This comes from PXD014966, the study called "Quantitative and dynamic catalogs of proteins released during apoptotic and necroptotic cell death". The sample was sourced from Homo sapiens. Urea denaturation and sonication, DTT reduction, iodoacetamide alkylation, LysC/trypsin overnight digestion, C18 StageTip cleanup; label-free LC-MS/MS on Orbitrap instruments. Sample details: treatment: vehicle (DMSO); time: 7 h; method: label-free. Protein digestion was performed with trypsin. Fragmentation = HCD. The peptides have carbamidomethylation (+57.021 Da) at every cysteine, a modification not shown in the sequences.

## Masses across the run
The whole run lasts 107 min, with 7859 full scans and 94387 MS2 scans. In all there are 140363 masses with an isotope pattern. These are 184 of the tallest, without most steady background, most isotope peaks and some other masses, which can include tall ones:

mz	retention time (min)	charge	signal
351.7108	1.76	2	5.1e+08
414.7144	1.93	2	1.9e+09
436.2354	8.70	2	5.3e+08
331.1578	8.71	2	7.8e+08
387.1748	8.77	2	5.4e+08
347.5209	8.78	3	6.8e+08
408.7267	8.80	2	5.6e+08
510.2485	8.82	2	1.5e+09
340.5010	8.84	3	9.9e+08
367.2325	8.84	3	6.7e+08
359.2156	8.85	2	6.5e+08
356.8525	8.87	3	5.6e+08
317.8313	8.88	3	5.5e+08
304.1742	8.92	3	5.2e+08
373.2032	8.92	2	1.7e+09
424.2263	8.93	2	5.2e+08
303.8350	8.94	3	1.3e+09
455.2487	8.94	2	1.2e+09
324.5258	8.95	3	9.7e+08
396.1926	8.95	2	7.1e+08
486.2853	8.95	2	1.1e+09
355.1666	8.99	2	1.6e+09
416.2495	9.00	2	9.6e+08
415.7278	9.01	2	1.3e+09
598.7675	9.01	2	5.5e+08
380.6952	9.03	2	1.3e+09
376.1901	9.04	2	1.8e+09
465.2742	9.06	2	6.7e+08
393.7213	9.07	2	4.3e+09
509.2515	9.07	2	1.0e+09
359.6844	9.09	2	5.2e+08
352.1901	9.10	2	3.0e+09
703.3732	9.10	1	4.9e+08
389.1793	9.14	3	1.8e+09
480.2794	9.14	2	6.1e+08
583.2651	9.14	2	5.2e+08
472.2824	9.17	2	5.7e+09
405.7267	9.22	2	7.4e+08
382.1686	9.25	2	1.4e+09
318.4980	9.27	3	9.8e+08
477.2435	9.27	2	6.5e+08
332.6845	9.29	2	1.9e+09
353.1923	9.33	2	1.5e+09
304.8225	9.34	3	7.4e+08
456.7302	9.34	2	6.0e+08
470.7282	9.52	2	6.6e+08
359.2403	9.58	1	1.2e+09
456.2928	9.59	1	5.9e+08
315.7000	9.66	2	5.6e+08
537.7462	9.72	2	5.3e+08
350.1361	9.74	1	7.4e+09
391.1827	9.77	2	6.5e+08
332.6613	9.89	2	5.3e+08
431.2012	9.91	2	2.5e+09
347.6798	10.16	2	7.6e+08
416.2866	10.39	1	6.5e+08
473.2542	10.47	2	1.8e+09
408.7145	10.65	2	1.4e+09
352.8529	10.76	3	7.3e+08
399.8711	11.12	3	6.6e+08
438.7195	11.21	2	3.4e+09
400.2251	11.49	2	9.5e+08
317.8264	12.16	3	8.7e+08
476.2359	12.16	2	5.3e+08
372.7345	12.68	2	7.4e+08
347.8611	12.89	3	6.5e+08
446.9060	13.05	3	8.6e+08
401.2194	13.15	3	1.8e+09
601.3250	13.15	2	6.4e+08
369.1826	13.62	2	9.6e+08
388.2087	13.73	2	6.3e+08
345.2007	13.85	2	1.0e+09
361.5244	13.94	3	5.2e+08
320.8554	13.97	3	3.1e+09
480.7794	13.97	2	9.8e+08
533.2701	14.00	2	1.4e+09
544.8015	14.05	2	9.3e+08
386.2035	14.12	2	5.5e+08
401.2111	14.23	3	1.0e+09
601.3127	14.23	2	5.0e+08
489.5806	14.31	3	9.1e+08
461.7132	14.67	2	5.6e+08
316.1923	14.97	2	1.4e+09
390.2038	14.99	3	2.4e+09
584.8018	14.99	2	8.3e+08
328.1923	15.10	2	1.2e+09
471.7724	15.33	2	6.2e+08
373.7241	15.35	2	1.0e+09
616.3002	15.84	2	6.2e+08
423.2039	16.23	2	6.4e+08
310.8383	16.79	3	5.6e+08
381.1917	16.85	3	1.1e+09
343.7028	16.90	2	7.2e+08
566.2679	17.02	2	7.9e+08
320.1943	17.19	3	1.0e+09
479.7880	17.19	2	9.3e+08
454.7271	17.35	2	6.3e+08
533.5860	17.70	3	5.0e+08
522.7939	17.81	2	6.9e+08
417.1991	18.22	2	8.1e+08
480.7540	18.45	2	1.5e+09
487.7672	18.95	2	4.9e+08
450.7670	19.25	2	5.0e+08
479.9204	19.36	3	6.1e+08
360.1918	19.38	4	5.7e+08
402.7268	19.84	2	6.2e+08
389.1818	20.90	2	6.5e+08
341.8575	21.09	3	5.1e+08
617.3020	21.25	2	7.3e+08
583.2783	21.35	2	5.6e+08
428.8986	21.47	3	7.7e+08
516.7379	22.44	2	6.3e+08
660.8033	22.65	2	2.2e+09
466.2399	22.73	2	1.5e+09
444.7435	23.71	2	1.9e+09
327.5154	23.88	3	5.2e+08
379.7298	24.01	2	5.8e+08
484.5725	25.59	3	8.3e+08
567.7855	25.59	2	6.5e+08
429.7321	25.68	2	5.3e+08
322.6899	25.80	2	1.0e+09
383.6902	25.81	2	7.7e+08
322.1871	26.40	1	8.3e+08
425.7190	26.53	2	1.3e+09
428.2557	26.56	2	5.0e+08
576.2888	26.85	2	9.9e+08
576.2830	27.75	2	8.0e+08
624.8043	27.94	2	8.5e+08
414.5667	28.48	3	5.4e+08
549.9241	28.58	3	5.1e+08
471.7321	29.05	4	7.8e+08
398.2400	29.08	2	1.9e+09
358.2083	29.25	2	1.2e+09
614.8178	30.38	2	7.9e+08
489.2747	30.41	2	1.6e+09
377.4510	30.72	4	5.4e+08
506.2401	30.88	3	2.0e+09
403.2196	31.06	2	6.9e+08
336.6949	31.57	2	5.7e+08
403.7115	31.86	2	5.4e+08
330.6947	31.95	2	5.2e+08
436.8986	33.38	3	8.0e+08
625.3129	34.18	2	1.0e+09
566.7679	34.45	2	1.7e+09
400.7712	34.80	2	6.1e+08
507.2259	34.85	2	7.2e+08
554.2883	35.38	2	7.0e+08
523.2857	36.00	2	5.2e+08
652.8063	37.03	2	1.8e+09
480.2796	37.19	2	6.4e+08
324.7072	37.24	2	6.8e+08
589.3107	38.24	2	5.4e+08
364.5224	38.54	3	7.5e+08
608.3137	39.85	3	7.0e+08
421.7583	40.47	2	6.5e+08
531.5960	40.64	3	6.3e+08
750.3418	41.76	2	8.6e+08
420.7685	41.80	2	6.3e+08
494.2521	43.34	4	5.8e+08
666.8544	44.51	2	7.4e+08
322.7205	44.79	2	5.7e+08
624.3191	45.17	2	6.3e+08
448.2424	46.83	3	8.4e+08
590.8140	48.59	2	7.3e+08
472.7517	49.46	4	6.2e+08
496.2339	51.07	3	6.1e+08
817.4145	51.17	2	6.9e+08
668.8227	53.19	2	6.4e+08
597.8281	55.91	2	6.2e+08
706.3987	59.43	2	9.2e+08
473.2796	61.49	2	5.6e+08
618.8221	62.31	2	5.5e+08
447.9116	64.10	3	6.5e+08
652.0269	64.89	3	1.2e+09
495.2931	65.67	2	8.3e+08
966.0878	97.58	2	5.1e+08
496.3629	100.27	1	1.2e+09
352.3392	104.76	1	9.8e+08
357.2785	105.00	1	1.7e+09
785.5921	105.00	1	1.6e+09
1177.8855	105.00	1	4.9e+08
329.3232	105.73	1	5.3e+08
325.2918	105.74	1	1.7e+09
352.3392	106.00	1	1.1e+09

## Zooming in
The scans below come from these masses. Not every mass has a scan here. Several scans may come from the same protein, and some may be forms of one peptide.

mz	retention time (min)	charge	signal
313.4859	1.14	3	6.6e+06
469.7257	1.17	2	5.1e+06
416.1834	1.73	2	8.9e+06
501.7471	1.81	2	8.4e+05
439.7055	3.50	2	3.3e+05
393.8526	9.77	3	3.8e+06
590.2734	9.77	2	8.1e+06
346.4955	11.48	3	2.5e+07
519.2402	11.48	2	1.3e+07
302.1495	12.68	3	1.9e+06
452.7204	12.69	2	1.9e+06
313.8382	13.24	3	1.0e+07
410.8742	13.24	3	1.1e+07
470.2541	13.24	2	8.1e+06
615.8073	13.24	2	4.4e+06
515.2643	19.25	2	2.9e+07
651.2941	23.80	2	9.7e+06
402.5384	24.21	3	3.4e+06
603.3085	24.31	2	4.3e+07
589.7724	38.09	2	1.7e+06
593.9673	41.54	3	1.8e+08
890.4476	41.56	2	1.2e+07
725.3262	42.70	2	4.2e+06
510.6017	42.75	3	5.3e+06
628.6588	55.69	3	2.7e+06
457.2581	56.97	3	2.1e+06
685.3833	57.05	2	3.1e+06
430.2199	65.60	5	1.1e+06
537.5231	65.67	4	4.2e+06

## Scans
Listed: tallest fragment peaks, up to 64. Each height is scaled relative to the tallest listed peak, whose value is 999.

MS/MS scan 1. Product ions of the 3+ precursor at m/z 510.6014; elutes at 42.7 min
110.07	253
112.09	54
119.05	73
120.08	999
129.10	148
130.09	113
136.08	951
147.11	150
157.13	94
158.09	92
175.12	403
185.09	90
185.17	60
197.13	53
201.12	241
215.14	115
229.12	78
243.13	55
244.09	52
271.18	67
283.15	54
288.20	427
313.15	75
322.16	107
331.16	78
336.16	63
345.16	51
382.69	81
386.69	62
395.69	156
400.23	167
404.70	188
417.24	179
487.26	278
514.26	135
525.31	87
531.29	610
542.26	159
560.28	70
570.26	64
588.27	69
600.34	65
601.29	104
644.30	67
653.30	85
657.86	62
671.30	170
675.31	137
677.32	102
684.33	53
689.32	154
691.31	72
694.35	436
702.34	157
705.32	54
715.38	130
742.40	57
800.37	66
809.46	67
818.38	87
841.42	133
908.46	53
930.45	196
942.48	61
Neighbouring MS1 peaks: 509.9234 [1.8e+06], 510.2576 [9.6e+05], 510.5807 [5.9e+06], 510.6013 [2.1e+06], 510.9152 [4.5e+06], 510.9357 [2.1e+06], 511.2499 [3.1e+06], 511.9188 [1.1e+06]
Ion assignments: 112.09 R-NH3 immonium; 158.09 y1-NH3; 175.12 y1; 400.23 y4; 487.26 y5; 514.26 y10-NH3 2+; 600.34 y6; 601.29 b5; 684.33 b6-H2O; 702.34 b6; 715.38 y7; 930.45 b8
Proposed peptide: LRDTDTLDLSGPAR - 99%

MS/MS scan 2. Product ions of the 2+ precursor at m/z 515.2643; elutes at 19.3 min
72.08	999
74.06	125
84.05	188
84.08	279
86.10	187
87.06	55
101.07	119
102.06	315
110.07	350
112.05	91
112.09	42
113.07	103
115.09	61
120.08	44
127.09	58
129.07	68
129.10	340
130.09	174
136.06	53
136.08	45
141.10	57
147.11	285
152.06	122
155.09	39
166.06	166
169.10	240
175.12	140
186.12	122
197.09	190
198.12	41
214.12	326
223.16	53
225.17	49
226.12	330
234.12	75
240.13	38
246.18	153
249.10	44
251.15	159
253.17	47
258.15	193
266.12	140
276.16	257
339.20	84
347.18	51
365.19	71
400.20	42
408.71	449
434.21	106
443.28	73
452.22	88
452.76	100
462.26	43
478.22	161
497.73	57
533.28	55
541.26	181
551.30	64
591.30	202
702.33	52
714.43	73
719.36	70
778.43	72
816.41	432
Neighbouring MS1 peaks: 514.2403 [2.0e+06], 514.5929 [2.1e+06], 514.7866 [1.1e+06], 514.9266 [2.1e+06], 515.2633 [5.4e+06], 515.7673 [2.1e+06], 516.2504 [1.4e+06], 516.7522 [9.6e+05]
Ion assignments: 72.08 V immonium; 84.05 E-H2O immonium; 84.08 K-NH3 immonium; 86.10 L/I immonium; 87.06 N immonium; 101.07 Q immonium; 102.06 E immonium; 129.10 y1-H2O; 130.09 y1-NH3; 147.11 y1; 186.12 a2; 197.09 b2-NH3; 198.12 PQ-CO internal; 214.12 b2; 226.12 PQ internal; 258.15 y2-H2O; 276.16 y2; 339.20 PQI internal; 400.20 y7-NH3 2+; 408.71 y7 2+; 478.22 y4; 541.26 PQISD internal; 591.30 y5; 702.33 y6-NH3; 719.36 y6; 816.41 y7
Proposed peptide: VNPQISDEK - 99%

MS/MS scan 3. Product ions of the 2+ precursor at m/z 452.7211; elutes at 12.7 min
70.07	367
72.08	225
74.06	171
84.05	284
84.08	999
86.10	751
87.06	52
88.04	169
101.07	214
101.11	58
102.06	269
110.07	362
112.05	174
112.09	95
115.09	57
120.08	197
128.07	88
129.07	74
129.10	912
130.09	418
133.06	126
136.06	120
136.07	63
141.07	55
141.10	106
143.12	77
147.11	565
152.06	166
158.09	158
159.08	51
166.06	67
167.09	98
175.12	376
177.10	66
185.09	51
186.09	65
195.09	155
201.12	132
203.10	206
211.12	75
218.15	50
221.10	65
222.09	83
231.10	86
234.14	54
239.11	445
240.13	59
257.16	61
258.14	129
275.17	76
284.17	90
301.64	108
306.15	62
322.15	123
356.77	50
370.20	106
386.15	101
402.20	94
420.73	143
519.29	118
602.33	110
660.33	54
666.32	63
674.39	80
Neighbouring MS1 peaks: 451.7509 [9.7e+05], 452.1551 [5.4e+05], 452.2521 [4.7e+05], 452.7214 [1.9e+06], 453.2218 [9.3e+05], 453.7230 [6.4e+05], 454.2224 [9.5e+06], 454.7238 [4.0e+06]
Ion assignments: 70.07 P immonium; 74.06 a1; 84.05 Q-NH3 immonium; 84.08 K-NH3 immonium; 101.07 Q immonium; 101.11 K immonium; 110.07 H immonium; 120.08 F immonium; 129.10 y1-H2O; 130.09 y1-NH3; 147.11 y1; 211.12 a2; 221.10 b2-H2O; 239.11 b2; 258.14 y2-NH3; 275.17 y2; 322.15 b3-CH4SO; 370.20 y6-CH4SO 2+; 386.15 b3; 402.20 y6 2+; 519.29 y4; 602.33 y5-CH4SO
Proposed peptide: THM[+15.9949]PFQK - 99%

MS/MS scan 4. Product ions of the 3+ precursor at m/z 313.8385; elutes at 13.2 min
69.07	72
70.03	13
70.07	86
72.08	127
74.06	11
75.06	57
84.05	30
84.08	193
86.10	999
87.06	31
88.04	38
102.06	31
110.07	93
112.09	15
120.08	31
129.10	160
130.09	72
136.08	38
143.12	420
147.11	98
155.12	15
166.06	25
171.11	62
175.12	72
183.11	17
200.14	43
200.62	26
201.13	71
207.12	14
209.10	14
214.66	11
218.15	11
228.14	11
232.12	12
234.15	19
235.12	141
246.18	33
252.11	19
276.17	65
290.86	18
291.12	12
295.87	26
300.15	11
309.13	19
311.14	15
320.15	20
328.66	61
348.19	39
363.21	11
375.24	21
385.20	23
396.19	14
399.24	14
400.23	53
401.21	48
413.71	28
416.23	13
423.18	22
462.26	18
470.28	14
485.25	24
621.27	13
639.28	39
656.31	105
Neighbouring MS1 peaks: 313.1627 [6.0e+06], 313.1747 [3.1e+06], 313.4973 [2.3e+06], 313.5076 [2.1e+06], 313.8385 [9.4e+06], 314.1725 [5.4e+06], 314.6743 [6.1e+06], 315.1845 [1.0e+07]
Ion assignments: 74.06 y1 2+; 84.08 K-NH3 immonium; 86.10 L/I immonium; 87.06 N immonium; 110.07 H immonium; 129.10 y1-H2O; 130.09 y1-NH3; 143.12 a2; 147.11 y1; 171.11 b2; 228.14 GIG internal; 234.15 y2; 252.11 NH internal; 300.15 y5 2+; 309.13 GNH internal; 320.15 y6-NH3 2+; 328.66 y6 2+; 348.19 y3; 385.20 y7 2+; 413.71 y8 2+; 423.18 GNHN internal; 485.25 y4; 639.28 y6-NH3; 656.31 y6
Proposed peptide: IGIGNHNSK - 99%

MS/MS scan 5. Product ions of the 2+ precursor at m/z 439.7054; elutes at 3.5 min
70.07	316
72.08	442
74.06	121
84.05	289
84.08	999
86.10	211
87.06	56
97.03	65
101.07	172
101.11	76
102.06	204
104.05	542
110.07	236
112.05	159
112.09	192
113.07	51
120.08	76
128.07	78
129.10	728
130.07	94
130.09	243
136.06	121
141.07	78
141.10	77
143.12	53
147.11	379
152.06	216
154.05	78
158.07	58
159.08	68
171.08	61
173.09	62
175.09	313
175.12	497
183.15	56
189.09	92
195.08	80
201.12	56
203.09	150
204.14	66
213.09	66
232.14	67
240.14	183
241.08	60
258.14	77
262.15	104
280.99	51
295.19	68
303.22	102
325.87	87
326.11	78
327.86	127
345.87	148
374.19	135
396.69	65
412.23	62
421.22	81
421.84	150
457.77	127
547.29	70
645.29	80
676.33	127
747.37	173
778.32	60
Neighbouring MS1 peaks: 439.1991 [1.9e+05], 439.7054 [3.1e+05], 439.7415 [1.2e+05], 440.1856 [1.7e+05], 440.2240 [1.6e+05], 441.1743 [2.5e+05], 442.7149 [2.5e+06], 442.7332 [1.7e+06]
Ion assignments: 84.05 E-H2O immonium; 84.08 K-NH3 immonium; 101.11 K immonium; 102.06 E immonium; 104.05 M immonium; 112.09 R-NH3 immonium; 129.10 y1-H2O; 130.09 y1-NH3; 147.11 y1; 175.09 a2; 203.09 b2; 303.22 y2; 374.19 y6 2+; 547.29 y4; 676.33 y5; 747.37 y6
Proposed peptide: MAEEDRK - 95%

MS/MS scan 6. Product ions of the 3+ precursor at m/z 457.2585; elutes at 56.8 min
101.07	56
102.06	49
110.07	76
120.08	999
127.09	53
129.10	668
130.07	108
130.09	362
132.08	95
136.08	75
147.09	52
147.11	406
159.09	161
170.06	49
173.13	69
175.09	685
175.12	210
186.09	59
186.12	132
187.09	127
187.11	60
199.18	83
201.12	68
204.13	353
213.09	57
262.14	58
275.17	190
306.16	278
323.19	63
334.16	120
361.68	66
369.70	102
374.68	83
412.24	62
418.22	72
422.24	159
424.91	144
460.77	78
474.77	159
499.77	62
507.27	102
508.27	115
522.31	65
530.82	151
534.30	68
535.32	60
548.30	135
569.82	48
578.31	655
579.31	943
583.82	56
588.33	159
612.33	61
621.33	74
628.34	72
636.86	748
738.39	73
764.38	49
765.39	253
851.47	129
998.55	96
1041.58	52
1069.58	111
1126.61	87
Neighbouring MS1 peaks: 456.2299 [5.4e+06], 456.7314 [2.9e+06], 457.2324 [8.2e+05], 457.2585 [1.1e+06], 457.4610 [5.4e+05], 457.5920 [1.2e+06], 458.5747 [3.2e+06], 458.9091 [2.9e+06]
Ion assignments: 101.07 Q immonium; 120.08 F immonium; 129.10 y1-H2O; 130.09 y1-NH3; 147.11 y1; 186.12 y2-H2O; 187.11 y2-NH3; 204.13 y2; 275.17 y3; 361.68 b6 2+; 418.22 b7 2+; 422.24 y4; 424.91 y11 3+; 474.77 b8 2+; 522.31 y9-NH3 2+; 530.82 y9 2+; 535.32 y5; 548.30 b9 2+; 583.82 b10 2+; 588.33 y10 2+; 612.33 b11 2+; 628.34 y11-NH3 2+; 636.86 y11 2+; 738.39 PDQQRL internal
Proposed peptide: PPDQQRLIFAGK - 99%

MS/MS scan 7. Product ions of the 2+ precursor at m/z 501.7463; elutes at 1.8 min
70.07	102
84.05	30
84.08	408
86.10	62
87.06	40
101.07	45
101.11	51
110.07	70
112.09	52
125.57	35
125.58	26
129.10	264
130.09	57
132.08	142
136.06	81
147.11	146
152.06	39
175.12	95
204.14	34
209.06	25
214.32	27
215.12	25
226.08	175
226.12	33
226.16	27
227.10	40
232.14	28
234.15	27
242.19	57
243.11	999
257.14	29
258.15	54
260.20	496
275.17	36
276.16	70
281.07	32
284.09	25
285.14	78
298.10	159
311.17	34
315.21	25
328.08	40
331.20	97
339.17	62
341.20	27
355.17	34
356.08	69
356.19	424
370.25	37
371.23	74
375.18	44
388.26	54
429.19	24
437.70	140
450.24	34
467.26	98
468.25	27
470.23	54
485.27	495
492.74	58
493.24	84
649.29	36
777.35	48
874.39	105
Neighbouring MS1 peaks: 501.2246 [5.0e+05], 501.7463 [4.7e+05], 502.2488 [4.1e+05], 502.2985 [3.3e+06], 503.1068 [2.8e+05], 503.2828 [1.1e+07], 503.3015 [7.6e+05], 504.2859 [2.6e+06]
Ion assignments: 70.07 P immonium; 84.05 E-H2O immonium; 84.08 K-NH3 immonium; 101.07 Q immonium; 101.11 a1; 112.09 R-NH3 immonium; 175.12 y1; 226.16 b2; 429.19 y7-NH3 2+; 437.70 y7 2+; 492.74 precursor-H2O 2+; 493.24 precursor-NH3 2+; 649.29 y5; 777.35 y6; 874.39 y7
Proposed peptide: KPQEESER - 90%

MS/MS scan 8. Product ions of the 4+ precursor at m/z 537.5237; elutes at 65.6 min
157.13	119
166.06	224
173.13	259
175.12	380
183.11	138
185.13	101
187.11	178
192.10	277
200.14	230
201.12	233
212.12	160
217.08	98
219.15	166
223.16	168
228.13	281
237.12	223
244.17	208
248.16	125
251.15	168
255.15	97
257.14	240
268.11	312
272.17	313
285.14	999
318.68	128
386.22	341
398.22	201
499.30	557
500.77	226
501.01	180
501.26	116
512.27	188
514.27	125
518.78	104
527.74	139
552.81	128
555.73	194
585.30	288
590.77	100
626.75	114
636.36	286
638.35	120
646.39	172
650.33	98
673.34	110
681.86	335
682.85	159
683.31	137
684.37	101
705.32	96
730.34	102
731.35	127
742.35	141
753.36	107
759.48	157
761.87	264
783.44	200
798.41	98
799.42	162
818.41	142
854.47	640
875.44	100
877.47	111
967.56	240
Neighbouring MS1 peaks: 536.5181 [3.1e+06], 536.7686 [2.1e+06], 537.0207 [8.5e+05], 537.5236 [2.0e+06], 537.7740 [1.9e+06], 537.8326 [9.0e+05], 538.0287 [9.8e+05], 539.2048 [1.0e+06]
Ion assignments: 157.13 IA-CO internal; 175.12 y1; 185.13 IA internal; 200.14 IN-CO internal; 223.16 HI-CO internal; 228.13 IN internal; 251.15 HI internal; 255.15 y2-NH3; 257.14 a2; 272.17 y2; 285.14 b2; 318.68 y5 2+; 386.22 y3; 398.22 b3; 499.30 y4; 512.27 b4; 552.81 y9 2+; 590.77 b10 2+; 636.36 y5; 673.34 y12-NH3 2+; 681.86 y12 2+; 753.36 y13-NH3 2+; 761.87 y13 2+; 783.44 y6; 818.41 y14 2+; 854.47 y7; 875.44 y15 2+; 967.56 y8
Proposed peptide: FHINLCSGNHIAFHLNPR - 99%
Probably co-isolated: ERVEAVNMAEGIIHDTETK (4+, m/z 536.26): 248.16 y2; 585.30 b5; 684.37 b6; 730.34 y6; 798.41 b7

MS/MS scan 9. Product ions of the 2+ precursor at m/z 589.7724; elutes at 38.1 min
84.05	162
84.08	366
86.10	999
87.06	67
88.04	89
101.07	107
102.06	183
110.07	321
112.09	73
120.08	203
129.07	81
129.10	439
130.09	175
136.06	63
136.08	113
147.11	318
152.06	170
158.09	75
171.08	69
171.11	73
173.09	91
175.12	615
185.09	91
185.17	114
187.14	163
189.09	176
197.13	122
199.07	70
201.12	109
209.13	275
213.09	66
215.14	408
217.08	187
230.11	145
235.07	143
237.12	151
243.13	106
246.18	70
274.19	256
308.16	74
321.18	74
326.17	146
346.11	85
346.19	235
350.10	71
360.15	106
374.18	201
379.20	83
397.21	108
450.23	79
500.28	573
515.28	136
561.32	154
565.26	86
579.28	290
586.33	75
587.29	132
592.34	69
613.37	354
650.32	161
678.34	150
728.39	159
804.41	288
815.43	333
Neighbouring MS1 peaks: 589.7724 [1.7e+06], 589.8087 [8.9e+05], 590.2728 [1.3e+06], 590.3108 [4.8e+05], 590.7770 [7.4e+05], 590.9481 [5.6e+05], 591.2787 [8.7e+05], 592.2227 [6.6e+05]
Ion assignments: 84.05 E-H2O immonium; 86.10 L/I immonium; 88.04 a1; 102.06 E immonium; 112.09 R-NH3 immonium; 158.09 y1-NH3; 175.12 y1; 189.09 a2; 199.07 b2-H2O; 217.08 b2; 274.19 y2; 326.17 DLP internal; 346.11 b3-H2O; 350.10 M[+15.9949]SD internal; 500.28 y4; 613.37 y5; 728.39 y6; 815.43 y7
Proposed peptide: DTM[+15.9949]SDLPEVR - 99%

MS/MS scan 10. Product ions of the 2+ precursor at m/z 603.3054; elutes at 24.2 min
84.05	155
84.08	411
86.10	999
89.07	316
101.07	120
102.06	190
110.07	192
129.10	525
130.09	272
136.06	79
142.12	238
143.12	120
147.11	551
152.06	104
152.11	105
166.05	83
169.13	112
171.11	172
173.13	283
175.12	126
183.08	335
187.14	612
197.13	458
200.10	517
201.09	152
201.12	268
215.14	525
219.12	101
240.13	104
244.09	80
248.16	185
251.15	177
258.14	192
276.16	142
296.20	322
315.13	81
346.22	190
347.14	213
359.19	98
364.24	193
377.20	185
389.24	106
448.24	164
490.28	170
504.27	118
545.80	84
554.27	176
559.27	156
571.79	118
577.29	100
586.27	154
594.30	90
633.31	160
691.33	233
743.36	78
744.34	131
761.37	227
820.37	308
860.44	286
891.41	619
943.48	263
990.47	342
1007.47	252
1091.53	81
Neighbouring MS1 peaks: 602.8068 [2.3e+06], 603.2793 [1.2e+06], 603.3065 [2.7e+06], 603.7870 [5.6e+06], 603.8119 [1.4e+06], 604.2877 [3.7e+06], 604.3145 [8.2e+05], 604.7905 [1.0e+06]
Ion assignments: 84.05 E-H2O immonium; 84.08 K-NH3 immonium; 86.10 L/I immonium; 102.06 E immonium; 129.10 y1-H2O; 130.09 y1-NH3; 147.11 y1; 201.12 a2; 258.14 y2-H2O; 276.16 y2; 359.19 y3-H2O; 377.20 y3; 545.80 y9 2+; 594.30 precursor-H2O 2+
Proposed peptide: DLERDSLTEK - 95%
Probably co-isolated: LTVAENEAETK (2+, m/z 602.81): 215.14 b2; 248.16 y2; 448.24 y4; 577.29 y5; 691.33 y6; 820.37 y7; 891.41 y8; 990.47 y9; 1091.53 y10

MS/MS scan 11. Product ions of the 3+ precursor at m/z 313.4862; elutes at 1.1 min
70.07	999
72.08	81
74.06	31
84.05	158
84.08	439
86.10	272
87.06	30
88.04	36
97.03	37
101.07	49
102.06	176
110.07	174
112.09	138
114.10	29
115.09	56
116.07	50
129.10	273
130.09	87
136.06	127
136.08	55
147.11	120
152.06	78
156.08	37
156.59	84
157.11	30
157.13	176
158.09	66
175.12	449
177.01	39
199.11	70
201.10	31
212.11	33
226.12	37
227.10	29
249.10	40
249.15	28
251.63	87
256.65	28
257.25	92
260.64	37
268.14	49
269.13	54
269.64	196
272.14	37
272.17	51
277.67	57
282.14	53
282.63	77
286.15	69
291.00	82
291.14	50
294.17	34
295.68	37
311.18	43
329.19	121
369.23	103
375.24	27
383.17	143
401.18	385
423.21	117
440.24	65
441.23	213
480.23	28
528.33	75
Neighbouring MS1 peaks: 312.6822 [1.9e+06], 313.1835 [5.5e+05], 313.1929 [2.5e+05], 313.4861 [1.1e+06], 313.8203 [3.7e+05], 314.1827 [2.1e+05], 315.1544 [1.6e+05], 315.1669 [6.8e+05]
Ion assignments: 70.07 P immonium; 84.05 E-H2O immonium; 88.04 D immonium; 102.06 a1; 110.07 H immonium; 112.09 R-NH3 immonium; 156.59 y2 2+; 157.11 y1-H2O; 158.09 y1-NH3; 175.12 y1; 199.11 PE-CO internal; 212.11 y3-H2O 2+; 227.10 PE internal; 260.64 y4-H2O 2+; 268.14 b2-H2O; 269.13 b2-NH3; 269.64 y4 2+; 272.14 RD internal; 286.15 b2; 294.17 y2-H2O; 383.17 b3-H2O; 401.18 b3; 423.21 y3-H2O; 480.23 b4-H2O
Proposed peptide: ERDPEHR - 95%

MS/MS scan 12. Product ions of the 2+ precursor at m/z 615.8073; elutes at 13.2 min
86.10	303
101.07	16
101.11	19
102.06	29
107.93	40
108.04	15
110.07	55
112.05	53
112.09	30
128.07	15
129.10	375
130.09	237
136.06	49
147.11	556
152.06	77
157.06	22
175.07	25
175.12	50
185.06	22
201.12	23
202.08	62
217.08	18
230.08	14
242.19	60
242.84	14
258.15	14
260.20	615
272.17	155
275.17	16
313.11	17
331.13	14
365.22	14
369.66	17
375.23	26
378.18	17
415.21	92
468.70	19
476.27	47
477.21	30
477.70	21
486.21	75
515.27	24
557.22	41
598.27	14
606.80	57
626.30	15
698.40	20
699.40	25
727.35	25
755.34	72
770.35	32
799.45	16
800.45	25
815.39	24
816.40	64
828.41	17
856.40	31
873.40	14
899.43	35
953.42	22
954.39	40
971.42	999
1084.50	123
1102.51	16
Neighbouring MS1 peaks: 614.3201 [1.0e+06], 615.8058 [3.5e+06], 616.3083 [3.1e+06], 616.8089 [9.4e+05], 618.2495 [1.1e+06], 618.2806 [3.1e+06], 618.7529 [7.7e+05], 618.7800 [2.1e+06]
Ion assignments: 86.10 L/I immonium; 101.11 K immonium; 102.06 E immonium; 112.09 R-NH3 immonium; 129.10 y1-H2O; 130.09 y1-NH3; 147.11 y1; 185.06 b2-NH3; 202.08 b2; 217.08 TD internal; 242.19 y2-H2O; 260.20 y2; 369.66 b7-NH3 2+; 375.23 y3; 378.18 b7 2+; 415.21 b4; 476.27 y4; 477.21 b9-H2O 2+; 477.70 b9-NH3 2+; 486.21 b9 2+; 515.27 y9 2+; 557.22 PNETD internal; 606.80 precursor-H2O 2+; 626.30 b6; 727.35 a7; 755.34 b7; 816.40 y7; 856.40 b8; 953.42 b9-H2O; 954.39 b9-NH3; 971.42 b9; 1084.50 b10
Proposed peptide: SNGRPNETDIK - 99%

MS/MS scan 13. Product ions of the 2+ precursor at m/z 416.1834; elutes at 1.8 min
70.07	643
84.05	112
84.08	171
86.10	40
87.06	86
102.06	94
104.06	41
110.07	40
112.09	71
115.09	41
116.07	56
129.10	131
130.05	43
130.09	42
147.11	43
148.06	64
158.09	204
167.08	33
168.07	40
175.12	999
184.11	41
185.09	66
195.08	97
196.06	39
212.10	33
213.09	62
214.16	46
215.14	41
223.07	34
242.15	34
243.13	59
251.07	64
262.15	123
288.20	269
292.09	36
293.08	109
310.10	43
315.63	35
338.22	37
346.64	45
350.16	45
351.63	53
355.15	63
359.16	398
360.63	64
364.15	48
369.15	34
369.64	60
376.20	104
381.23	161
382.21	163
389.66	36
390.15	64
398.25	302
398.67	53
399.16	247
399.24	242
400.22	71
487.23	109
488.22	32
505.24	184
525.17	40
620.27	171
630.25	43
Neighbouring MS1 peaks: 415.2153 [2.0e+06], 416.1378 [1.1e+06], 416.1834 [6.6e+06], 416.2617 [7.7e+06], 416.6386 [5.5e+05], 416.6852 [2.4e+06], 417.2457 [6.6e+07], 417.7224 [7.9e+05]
Ion assignments: 70.07 P immonium; 84.05 E-H2O immonium; 87.06 a1; 102.06 E immonium; 112.09 R-NH3 immonium; 158.09 y1-NH3; 175.12 y1; 184.11 a2; 185.09 PD-CO internal; 195.08 b2-NH3; 212.10 b2; 213.09 PD internal; 262.15 y2; 310.10 b3-NH3; 350.16 y6-H2O 2+; 359.16 y6 2+; 376.20 y3; 487.23 y4-H2O; 505.24 y4; 620.27 y5
Proposed peptide: NPDENSR - 99%

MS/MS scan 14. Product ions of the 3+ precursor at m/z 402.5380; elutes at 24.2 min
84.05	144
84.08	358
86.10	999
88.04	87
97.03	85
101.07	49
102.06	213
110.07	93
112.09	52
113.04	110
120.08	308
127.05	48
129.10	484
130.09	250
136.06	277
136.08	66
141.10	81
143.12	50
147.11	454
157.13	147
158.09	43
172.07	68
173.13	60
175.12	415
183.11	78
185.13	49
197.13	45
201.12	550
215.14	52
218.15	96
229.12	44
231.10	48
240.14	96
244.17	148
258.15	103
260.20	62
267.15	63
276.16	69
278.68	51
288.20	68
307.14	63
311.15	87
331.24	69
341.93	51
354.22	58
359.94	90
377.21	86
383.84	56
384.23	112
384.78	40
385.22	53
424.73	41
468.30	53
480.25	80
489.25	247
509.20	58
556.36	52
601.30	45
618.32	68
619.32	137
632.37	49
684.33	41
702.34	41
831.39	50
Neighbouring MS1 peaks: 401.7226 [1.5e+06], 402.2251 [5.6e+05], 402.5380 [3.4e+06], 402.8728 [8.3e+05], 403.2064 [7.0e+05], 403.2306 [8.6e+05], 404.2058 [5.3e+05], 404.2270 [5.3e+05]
The same neutral mass as scan 10, at another charge and at about the same time. Shared peaks include that scan's y1, y2 and y3.
Ion assignments: 84.05 E-H2O immonium; 84.08 K-NH3 immonium; 86.10 L/I immonium; 88.04 a1; 102.06 E immonium; 112.09 R-NH3 immonium; 129.10 y1-H2O; 130.09 y1-NH3; 147.11 y1; 201.12 a2; 229.12 b2; 258.15 y2-H2O; 276.16 y2; 377.21 y3; 424.73 y7 2+; 480.25 y8-H2O 2+; 489.25 y8 2+
Proposed peptide: DLERDSLTEK - 99%

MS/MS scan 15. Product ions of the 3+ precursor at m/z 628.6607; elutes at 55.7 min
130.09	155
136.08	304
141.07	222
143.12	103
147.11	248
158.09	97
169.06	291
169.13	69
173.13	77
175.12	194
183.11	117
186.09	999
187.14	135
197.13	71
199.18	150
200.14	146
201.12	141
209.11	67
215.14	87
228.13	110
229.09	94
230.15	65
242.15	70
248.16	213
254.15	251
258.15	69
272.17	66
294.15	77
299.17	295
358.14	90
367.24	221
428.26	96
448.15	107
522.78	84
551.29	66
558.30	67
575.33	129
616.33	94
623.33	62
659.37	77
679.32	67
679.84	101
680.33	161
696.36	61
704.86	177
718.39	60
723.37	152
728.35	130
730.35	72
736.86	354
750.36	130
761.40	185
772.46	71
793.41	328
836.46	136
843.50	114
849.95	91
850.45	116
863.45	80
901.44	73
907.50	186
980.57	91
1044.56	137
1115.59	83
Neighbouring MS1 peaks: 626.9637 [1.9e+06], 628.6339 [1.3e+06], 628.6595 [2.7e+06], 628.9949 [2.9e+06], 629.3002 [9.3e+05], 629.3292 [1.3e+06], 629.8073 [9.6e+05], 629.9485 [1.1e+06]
Ion assignments: 130.09 y1-NH3; 147.11 y1; 158.09 a2; 169.06 b2-NH3; 173.13 VT-CO internal; 183.11 VT-H2O internal; 186.09 b2; 187.14 IT-CO internal; 197.13 IT-H2O internal; 200.14 NL-CO internal; 201.12 VT internal; 209.11 AH internal; 215.14 IT internal; 228.13 NL internal; 229.09 NN internal; 230.15 y2-H2O; 248.16 y2; 299.17 b3; 358.14 NNE internal; 522.78 y9 2+; 558.30 y10 2+; 659.37 y6-CH4SO; 679.84 y12 2+; 704.86 y13-CH4SO 2+; 723.37 y6; 728.35 y13-NH3 2+; 736.86 y13 2+; 772.46 y7-CH4SO; 793.41 y14 2+; 836.46 y7; 843.50 y8-CH4SO; 849.95 y15 2+; 850.45 y15 2+ 13C; 907.50 y8; 1044.56 y9; 1115.59 y10
Proposed peptide: ANLLNNEAHAITM[+15.9949]QVTK - 99%

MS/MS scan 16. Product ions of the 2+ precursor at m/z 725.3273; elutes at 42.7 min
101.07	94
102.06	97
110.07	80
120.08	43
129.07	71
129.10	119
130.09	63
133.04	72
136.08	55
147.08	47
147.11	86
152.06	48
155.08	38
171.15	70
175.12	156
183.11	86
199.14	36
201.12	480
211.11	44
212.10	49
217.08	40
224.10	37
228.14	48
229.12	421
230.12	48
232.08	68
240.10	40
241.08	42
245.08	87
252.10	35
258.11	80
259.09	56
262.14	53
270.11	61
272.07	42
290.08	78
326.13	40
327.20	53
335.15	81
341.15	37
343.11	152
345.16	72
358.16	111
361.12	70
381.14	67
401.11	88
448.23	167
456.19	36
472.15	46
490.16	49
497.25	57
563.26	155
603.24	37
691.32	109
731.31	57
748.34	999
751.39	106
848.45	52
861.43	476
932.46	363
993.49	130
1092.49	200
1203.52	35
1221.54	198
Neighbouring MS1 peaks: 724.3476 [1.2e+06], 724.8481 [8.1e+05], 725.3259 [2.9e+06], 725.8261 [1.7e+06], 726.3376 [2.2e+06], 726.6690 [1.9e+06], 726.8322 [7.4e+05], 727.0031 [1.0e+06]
Ion assignments: 101.07 Q immonium; 102.06 E immonium; 133.04 C(cam) immonium; 175.12 y1; 201.12 a2; 211.11 b2-H2O; 229.12 b2; 232.08 CA internal; 241.08 EE-H2O internal; 259.09 EE internal; 272.07 EC-H2O internal; 290.08 EC internal; 335.15 y2; 343.11 ECA-H2O internal; 345.16 CAL internal; 358.16 b3; 361.12 ECA internal; 448.23 y3; 490.16 EECA internal; 563.26 y4; 691.32 y5; 731.31 y6-NH3; 748.34 y6; 861.43 y7; 932.46 y8; 1092.49 y9; 1203.52 y10-H2O; 1221.54 y10
Proposed peptide: VEECALGQDLCR - 99%

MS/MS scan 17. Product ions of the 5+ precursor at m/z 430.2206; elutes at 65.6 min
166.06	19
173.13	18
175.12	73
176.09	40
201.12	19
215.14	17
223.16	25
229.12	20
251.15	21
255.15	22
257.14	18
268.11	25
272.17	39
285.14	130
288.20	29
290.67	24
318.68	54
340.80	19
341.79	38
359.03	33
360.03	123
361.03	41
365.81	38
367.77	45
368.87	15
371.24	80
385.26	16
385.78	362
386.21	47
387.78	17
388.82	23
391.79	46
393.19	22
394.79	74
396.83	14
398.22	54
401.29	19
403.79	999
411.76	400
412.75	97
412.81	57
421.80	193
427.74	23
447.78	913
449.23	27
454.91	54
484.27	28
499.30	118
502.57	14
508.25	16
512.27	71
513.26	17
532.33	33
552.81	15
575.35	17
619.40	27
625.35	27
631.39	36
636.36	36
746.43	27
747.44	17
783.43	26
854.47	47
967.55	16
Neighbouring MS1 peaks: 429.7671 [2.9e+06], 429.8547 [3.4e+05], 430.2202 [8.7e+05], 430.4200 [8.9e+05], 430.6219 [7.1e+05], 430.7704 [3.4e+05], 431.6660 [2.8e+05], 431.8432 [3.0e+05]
The same neutral mass as scan 8, in a different charge state and at about the same time. The peaks in common include scan 8's y3, y4, y5, y5 2+, y6, y7, y8 and y9 2+.
Ion assignments: 175.12 y1; 255.15 y2-NH3; 257.14 a2; 272.17 y2; 285.14 b2; 318.68 y5 2+; 368.87 y9 3+; 386.21 y3; 393.19 b6 2+; 398.22 b3; 427.74 y7 2+; 454.91 y12 3+; 484.27 a4; 499.30 y4; 508.25 y13 3+; 512.27 b4; 552.81 y9 2+; 625.35 b5; 636.36 y5; 783.43 y6; 854.47 y7; 967.55 y8
Proposed peptide: FHINLCSGNHIAFHLNPR - 99%

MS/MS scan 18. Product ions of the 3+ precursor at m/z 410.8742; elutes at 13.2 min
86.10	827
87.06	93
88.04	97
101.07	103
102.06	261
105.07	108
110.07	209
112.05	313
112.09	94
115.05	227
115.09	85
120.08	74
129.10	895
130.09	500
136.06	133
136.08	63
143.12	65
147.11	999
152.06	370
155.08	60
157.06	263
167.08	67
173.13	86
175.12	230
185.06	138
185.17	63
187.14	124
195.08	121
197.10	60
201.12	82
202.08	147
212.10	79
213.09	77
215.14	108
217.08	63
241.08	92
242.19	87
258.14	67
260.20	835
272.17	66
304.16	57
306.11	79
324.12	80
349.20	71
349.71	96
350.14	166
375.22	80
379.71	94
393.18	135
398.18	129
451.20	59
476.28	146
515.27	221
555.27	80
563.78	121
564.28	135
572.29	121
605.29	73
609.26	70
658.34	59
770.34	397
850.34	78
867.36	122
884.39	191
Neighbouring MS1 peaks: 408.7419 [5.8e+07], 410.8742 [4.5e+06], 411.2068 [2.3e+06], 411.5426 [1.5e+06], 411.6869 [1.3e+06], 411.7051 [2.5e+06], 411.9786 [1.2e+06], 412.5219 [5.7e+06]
Same neutral mass as scan 12, at another charge and at about the same time. Recurring here: scan 12's b2, y1, y2, y3, y4 and y9 2+.
Ion assignments: 86.10 L/I immonium; 87.06 N immonium; 88.04 D immonium; 102.06 E immonium; 112.09 R-NH3 immonium; 129.10 y1-H2O; 130.09 y1-NH3; 147.11 y1; 185.06 b2-NH3; 202.08 b2; 242.19 y2-H2O; 260.20 y2; 375.22 y3; 398.18 b4-NH3; 476.28 y4; 515.27 y9 2+; 563.78 y10-NH3 2+; 564.28 y10-NH3 2+ 13C; 572.29 y10 2+
Proposed peptide: SNGRPNETDIK - 99%

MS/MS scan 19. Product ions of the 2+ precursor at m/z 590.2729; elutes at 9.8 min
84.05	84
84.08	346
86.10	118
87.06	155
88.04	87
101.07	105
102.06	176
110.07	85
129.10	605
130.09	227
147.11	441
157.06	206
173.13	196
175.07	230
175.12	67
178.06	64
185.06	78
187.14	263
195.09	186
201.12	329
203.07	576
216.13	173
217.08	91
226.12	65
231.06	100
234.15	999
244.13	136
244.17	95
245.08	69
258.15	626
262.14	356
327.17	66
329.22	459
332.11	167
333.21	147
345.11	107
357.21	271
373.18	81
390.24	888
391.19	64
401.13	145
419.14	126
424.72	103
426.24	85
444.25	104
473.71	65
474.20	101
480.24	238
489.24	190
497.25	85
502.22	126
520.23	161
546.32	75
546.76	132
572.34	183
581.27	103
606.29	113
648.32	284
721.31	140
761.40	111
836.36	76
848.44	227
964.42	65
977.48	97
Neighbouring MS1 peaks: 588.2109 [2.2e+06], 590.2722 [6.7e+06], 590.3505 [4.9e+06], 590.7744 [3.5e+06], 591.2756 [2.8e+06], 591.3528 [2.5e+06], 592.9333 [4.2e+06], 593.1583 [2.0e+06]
Ion assignments: 84.05 E-H2O immonium; 84.08 K-NH3 immonium; 86.10 L/I immonium; 88.04 D immonium; 102.06 E immonium; 129.10 y1-H2O; 130.09 y1-NH3; 147.11 y1; 175.07 a2; 185.06 b2-H2O; 203.07 b2; 244.13 y2-H2O; 262.14 y2; 329.22 SIK internal; 332.11 b3; 373.18 y3-H2O; 391.19 y3; 401.13 b4-H2O; 419.14 b4; 424.72 y7 2+; 480.24 y8-H2O 2+; 489.24 y8 2+; 502.22 y4-H2O; 520.23 y4; 546.76 y9 2+; 581.27 precursor-H2O 2+; 648.32 y5; 761.40 y6; 848.44 y7; 977.48 y8
Proposed peptide: SDESIKEEDK - 99%

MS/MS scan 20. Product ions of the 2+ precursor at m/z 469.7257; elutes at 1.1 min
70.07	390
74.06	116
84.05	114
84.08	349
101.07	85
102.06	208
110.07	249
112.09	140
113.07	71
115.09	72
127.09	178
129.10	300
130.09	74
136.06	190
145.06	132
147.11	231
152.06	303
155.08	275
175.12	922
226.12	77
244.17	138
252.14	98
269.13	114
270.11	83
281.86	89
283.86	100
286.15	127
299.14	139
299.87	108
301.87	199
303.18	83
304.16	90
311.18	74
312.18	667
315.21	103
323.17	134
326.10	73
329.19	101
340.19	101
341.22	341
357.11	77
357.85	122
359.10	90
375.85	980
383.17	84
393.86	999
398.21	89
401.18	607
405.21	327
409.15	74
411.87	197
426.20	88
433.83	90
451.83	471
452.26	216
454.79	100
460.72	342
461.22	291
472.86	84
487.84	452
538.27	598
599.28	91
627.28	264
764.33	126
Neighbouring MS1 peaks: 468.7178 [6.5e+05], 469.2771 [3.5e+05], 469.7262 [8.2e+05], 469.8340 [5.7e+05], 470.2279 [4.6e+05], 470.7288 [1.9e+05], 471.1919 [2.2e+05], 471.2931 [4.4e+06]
Same neutral mass as scan 11, at another charge and at about the same time. Recurring here: scan 11's b2, b3 and y1.
Ion assignments: 70.07 P immonium; 84.05 E-H2O immonium; 102.06 a1; 110.07 H immonium; 112.09 R-NH3 immonium; 175.12 y1; 269.13 b2-NH3; 286.15 b2; 312.18 y2; 383.17 b3-H2O; 401.18 b3; 405.21 y6 2+; 460.72 precursor-H2O 2+; 461.22 precursor-NH3 2+; 538.27 y4; 599.28 a5; 627.28 b5; 764.33 b6
Proposed peptide: ERDPEHR - 90%

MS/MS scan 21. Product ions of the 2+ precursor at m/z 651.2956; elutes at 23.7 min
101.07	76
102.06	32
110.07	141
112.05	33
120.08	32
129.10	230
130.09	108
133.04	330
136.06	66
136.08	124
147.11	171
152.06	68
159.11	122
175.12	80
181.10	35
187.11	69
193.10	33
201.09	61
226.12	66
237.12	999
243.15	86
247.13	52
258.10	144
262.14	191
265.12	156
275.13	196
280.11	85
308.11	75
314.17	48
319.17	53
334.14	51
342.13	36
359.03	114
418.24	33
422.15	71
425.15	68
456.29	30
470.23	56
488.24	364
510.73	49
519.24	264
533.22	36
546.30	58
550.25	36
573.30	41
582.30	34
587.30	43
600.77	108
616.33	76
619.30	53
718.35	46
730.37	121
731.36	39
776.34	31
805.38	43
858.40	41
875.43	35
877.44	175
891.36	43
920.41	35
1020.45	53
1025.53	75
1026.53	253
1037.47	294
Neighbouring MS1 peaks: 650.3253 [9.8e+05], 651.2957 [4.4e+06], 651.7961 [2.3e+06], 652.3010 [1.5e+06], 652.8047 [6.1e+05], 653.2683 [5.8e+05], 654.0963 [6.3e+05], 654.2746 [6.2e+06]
Ion assignments: 102.06 E immonium; 120.08 F immonium; 129.10 y1-H2O; 130.09 y1-NH3; 133.04 C(cam) immonium; 136.08 Y immonium; 147.11 y1; 237.12 a2; 243.15 NK internal; 262.14 y2; 265.12 b2; 280.11 CF-CO internal; 308.11 CF internal; 342.13 PED internal; 422.15 CFN internal; 425.15 b3; 470.23 y4-H2O; 488.24 y4; 510.73 y8-NH3 2+; 519.24 y8 2+; 550.25 CFNK internal; 600.77 y9 2+; 616.33 y5; 730.37 y6; 877.44 y7; 1020.45 y8-NH3; 1037.47 y8
Proposed peptide: TYCFNKPEDK - 99%

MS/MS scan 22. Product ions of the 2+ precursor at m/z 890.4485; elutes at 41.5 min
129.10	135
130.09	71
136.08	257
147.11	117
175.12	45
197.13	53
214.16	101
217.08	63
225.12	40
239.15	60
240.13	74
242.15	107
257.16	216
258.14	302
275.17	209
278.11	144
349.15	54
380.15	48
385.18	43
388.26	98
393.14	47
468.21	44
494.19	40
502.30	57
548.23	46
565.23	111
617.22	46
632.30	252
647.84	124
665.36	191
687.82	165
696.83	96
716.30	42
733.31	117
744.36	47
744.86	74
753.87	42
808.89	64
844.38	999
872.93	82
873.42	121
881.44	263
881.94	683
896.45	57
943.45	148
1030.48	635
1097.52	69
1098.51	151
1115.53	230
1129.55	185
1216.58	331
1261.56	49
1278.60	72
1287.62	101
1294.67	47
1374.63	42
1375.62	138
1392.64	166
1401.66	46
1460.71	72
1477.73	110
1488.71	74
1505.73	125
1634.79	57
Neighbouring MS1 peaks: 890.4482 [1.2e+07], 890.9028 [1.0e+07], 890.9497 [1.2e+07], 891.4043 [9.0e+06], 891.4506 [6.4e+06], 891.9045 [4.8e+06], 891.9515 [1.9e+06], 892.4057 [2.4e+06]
Ion assignments: 129.10 y1-H2O; 130.09 y1-NH3; 136.08 Y immonium; 147.11 y1; 214.16 a2; 225.12 b2-NH3; 242.15 b2; 257.16 y2-H2O; 258.14 y2-NH3; 275.17 y2; 278.11 YN internal; 388.26 y3; 393.14 DYN internal; 468.21 b4-H2O; 502.30 y4; 647.84 y11 2+; 665.36 y5; 687.82 b12-H2O 2+; 696.83 b12 2+; 744.36 b13-H2O 2+; 744.86 b13-NH3 2+; 881.44 precursor-H2O 2+; 881.94 precursor-NH3 2+; 896.45 b8-NH3; 1097.52 b10-H2O; 1098.51 b10-NH3; 1115.53 b10; 1261.56 b11-NH3; 1278.60 b11; 1374.63 b12-H2O; 1375.62 b12-NH3; 1392.64 b12; 1477.73 a13; 1488.71 b13-NH3; 1505.73 b13
Proposed peptide: QLEDGRTLSDYNIQK - 99%
Probably co-isolated: TDYNASVSVPDSSGPER (2+, m/z 890.90): 175.12 y1; 217.08 b2; 380.15 b3; 494.19 b4; 565.23 b5; 632.30 y6; 844.38 y8; 943.45 y9; 1030.48 y10; 1129.55 y11; 1216.58 y12; 1287.62 y13; 1401.66 y14

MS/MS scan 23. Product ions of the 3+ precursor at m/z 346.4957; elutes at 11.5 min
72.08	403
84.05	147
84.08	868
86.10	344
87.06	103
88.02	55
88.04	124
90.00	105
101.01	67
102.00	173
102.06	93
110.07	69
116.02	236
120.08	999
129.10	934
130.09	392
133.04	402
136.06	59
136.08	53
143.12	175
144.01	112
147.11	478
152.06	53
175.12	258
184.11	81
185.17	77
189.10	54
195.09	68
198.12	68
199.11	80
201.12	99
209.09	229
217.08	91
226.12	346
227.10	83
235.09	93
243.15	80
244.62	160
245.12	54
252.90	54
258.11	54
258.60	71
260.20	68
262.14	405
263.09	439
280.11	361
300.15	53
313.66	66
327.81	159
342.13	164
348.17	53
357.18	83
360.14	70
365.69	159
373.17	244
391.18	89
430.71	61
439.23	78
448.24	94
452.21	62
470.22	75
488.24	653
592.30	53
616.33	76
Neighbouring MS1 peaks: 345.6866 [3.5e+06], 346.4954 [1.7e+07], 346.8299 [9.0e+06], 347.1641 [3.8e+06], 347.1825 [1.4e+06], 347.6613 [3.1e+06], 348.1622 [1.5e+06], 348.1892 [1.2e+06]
Against scan 21, this peptide measures about 264.11 Da lighter. Shared peaks include scan 21's y1, y2, y4 and y5.
Ion assignments: 84.05 E-H2O immonium; 84.08 K-NH3 immonium; 87.06 N immonium; 88.04 D immonium; 102.06 E immonium; 120.08 F immonium; 129.10 y1-H2O; 130.09 y1-NH3; 133.04 a1; 147.11 y1; 244.62 y4 2+; 262.14 y2; 280.11 a2; 300.15 y5-NH3 2+; 342.13 PED internal; 357.18 y6-NH3 2+; 365.69 y6 2+; 373.17 y3-H2O; 391.18 y3; 430.71 y7-NH3 2+; 439.23 y7 2+; 470.22 y4-H2O; 488.24 y4; 616.33 y5
Proposed peptide: CFNKPEDK - 99%

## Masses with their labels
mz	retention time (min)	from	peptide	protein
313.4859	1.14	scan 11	ERDPEHR	VKORC1L1
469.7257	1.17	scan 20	ERDPEHR	VKORC1L1
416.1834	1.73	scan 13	NPDENSR	SPN
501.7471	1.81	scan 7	KPQEESER	DNMT1
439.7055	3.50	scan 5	MAEEDRK	DHX16
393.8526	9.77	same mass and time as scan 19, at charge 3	SDESIKEEDK	DNMT1
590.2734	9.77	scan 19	SDESIKEEDK	DNMT1
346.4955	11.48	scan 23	CFNKPEDK	RPS27A
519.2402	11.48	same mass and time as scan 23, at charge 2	CFNKPEDK	RPS27A
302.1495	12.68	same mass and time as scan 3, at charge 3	THM[+15.9949]PFQK	LGALS9
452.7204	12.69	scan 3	THM[+15.9949]PFQK	LGALS9
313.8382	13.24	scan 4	IGIGNHNSK	RTF1
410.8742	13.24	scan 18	SNGRPNETDIK	DNMT1
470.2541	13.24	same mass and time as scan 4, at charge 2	IGIGNHNSK	RTF1
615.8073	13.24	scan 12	SNGRPNETDIK	DNMT1
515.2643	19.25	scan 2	VNPQISDEK	DNMT1
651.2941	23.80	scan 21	TYCFNKPEDK	RPS27A
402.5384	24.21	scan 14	DLERDSLTEK	DNMT1
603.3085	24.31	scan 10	DLERDSLTEK	DNMT1
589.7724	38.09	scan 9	DTM[+15.9949]SDLPEVR	DNMT1
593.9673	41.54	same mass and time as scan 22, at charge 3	QLEDGRTLSDYNIQK	RPS27A (or a close relative)
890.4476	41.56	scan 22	QLEDGRTLSDYNIQK	RPS27A (or a close relative)
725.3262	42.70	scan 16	VEECALGQDLCR	PLAUR
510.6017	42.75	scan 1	LRDTDTLDLSGPAR	DHX16
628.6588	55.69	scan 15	ANLLNNEAHAITM[+15.9949]QVTK	RECQL
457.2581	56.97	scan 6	PPDQQRLIFAGK	RPS27A (or a close relative)
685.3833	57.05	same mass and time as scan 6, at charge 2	PPDQQRLIFAGK	RPS27A (or a close relative)
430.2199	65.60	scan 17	FHINLCSGNHIAFHLNPR	LGALS9
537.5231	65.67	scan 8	FHINLCSGNHIAFHLNPR	LGALS9

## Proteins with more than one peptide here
- Scans 1 and 5: 2 peptides of Pre-mRNA-splicing factor ATP-dependent RNA helicase DHX16 (DHX16, O60231). These scans cover residues 47-60 and 214-220 of its 1041 residues.
- Scans 2, 7, 9, 10, 12, 14, 18 and 19: 6 peptides of DNA (cytosine-5)-methyltransferase 1 (DNMT1, P26358). These scans cover residues 30-39, 179-186, 189-198, 307-315, 1005-1015 and 1369-1378 of its 1616 residues.
- Scans 3, 8 and 17: 2 peptides of Galectin-9 (LGALS9, O00182). These scans cover residues 89-95 and 254-271 of its 355 residues.
- Scans 6, 21, 22 and 23: 4 peptides of Ubiquitin-ribosomal protein eS31 fusion protein (RPS27A, P62979). These scans cover residues 37-63 and 147-156 of its 156 residues. 2 of the peptides could also come from a close relative.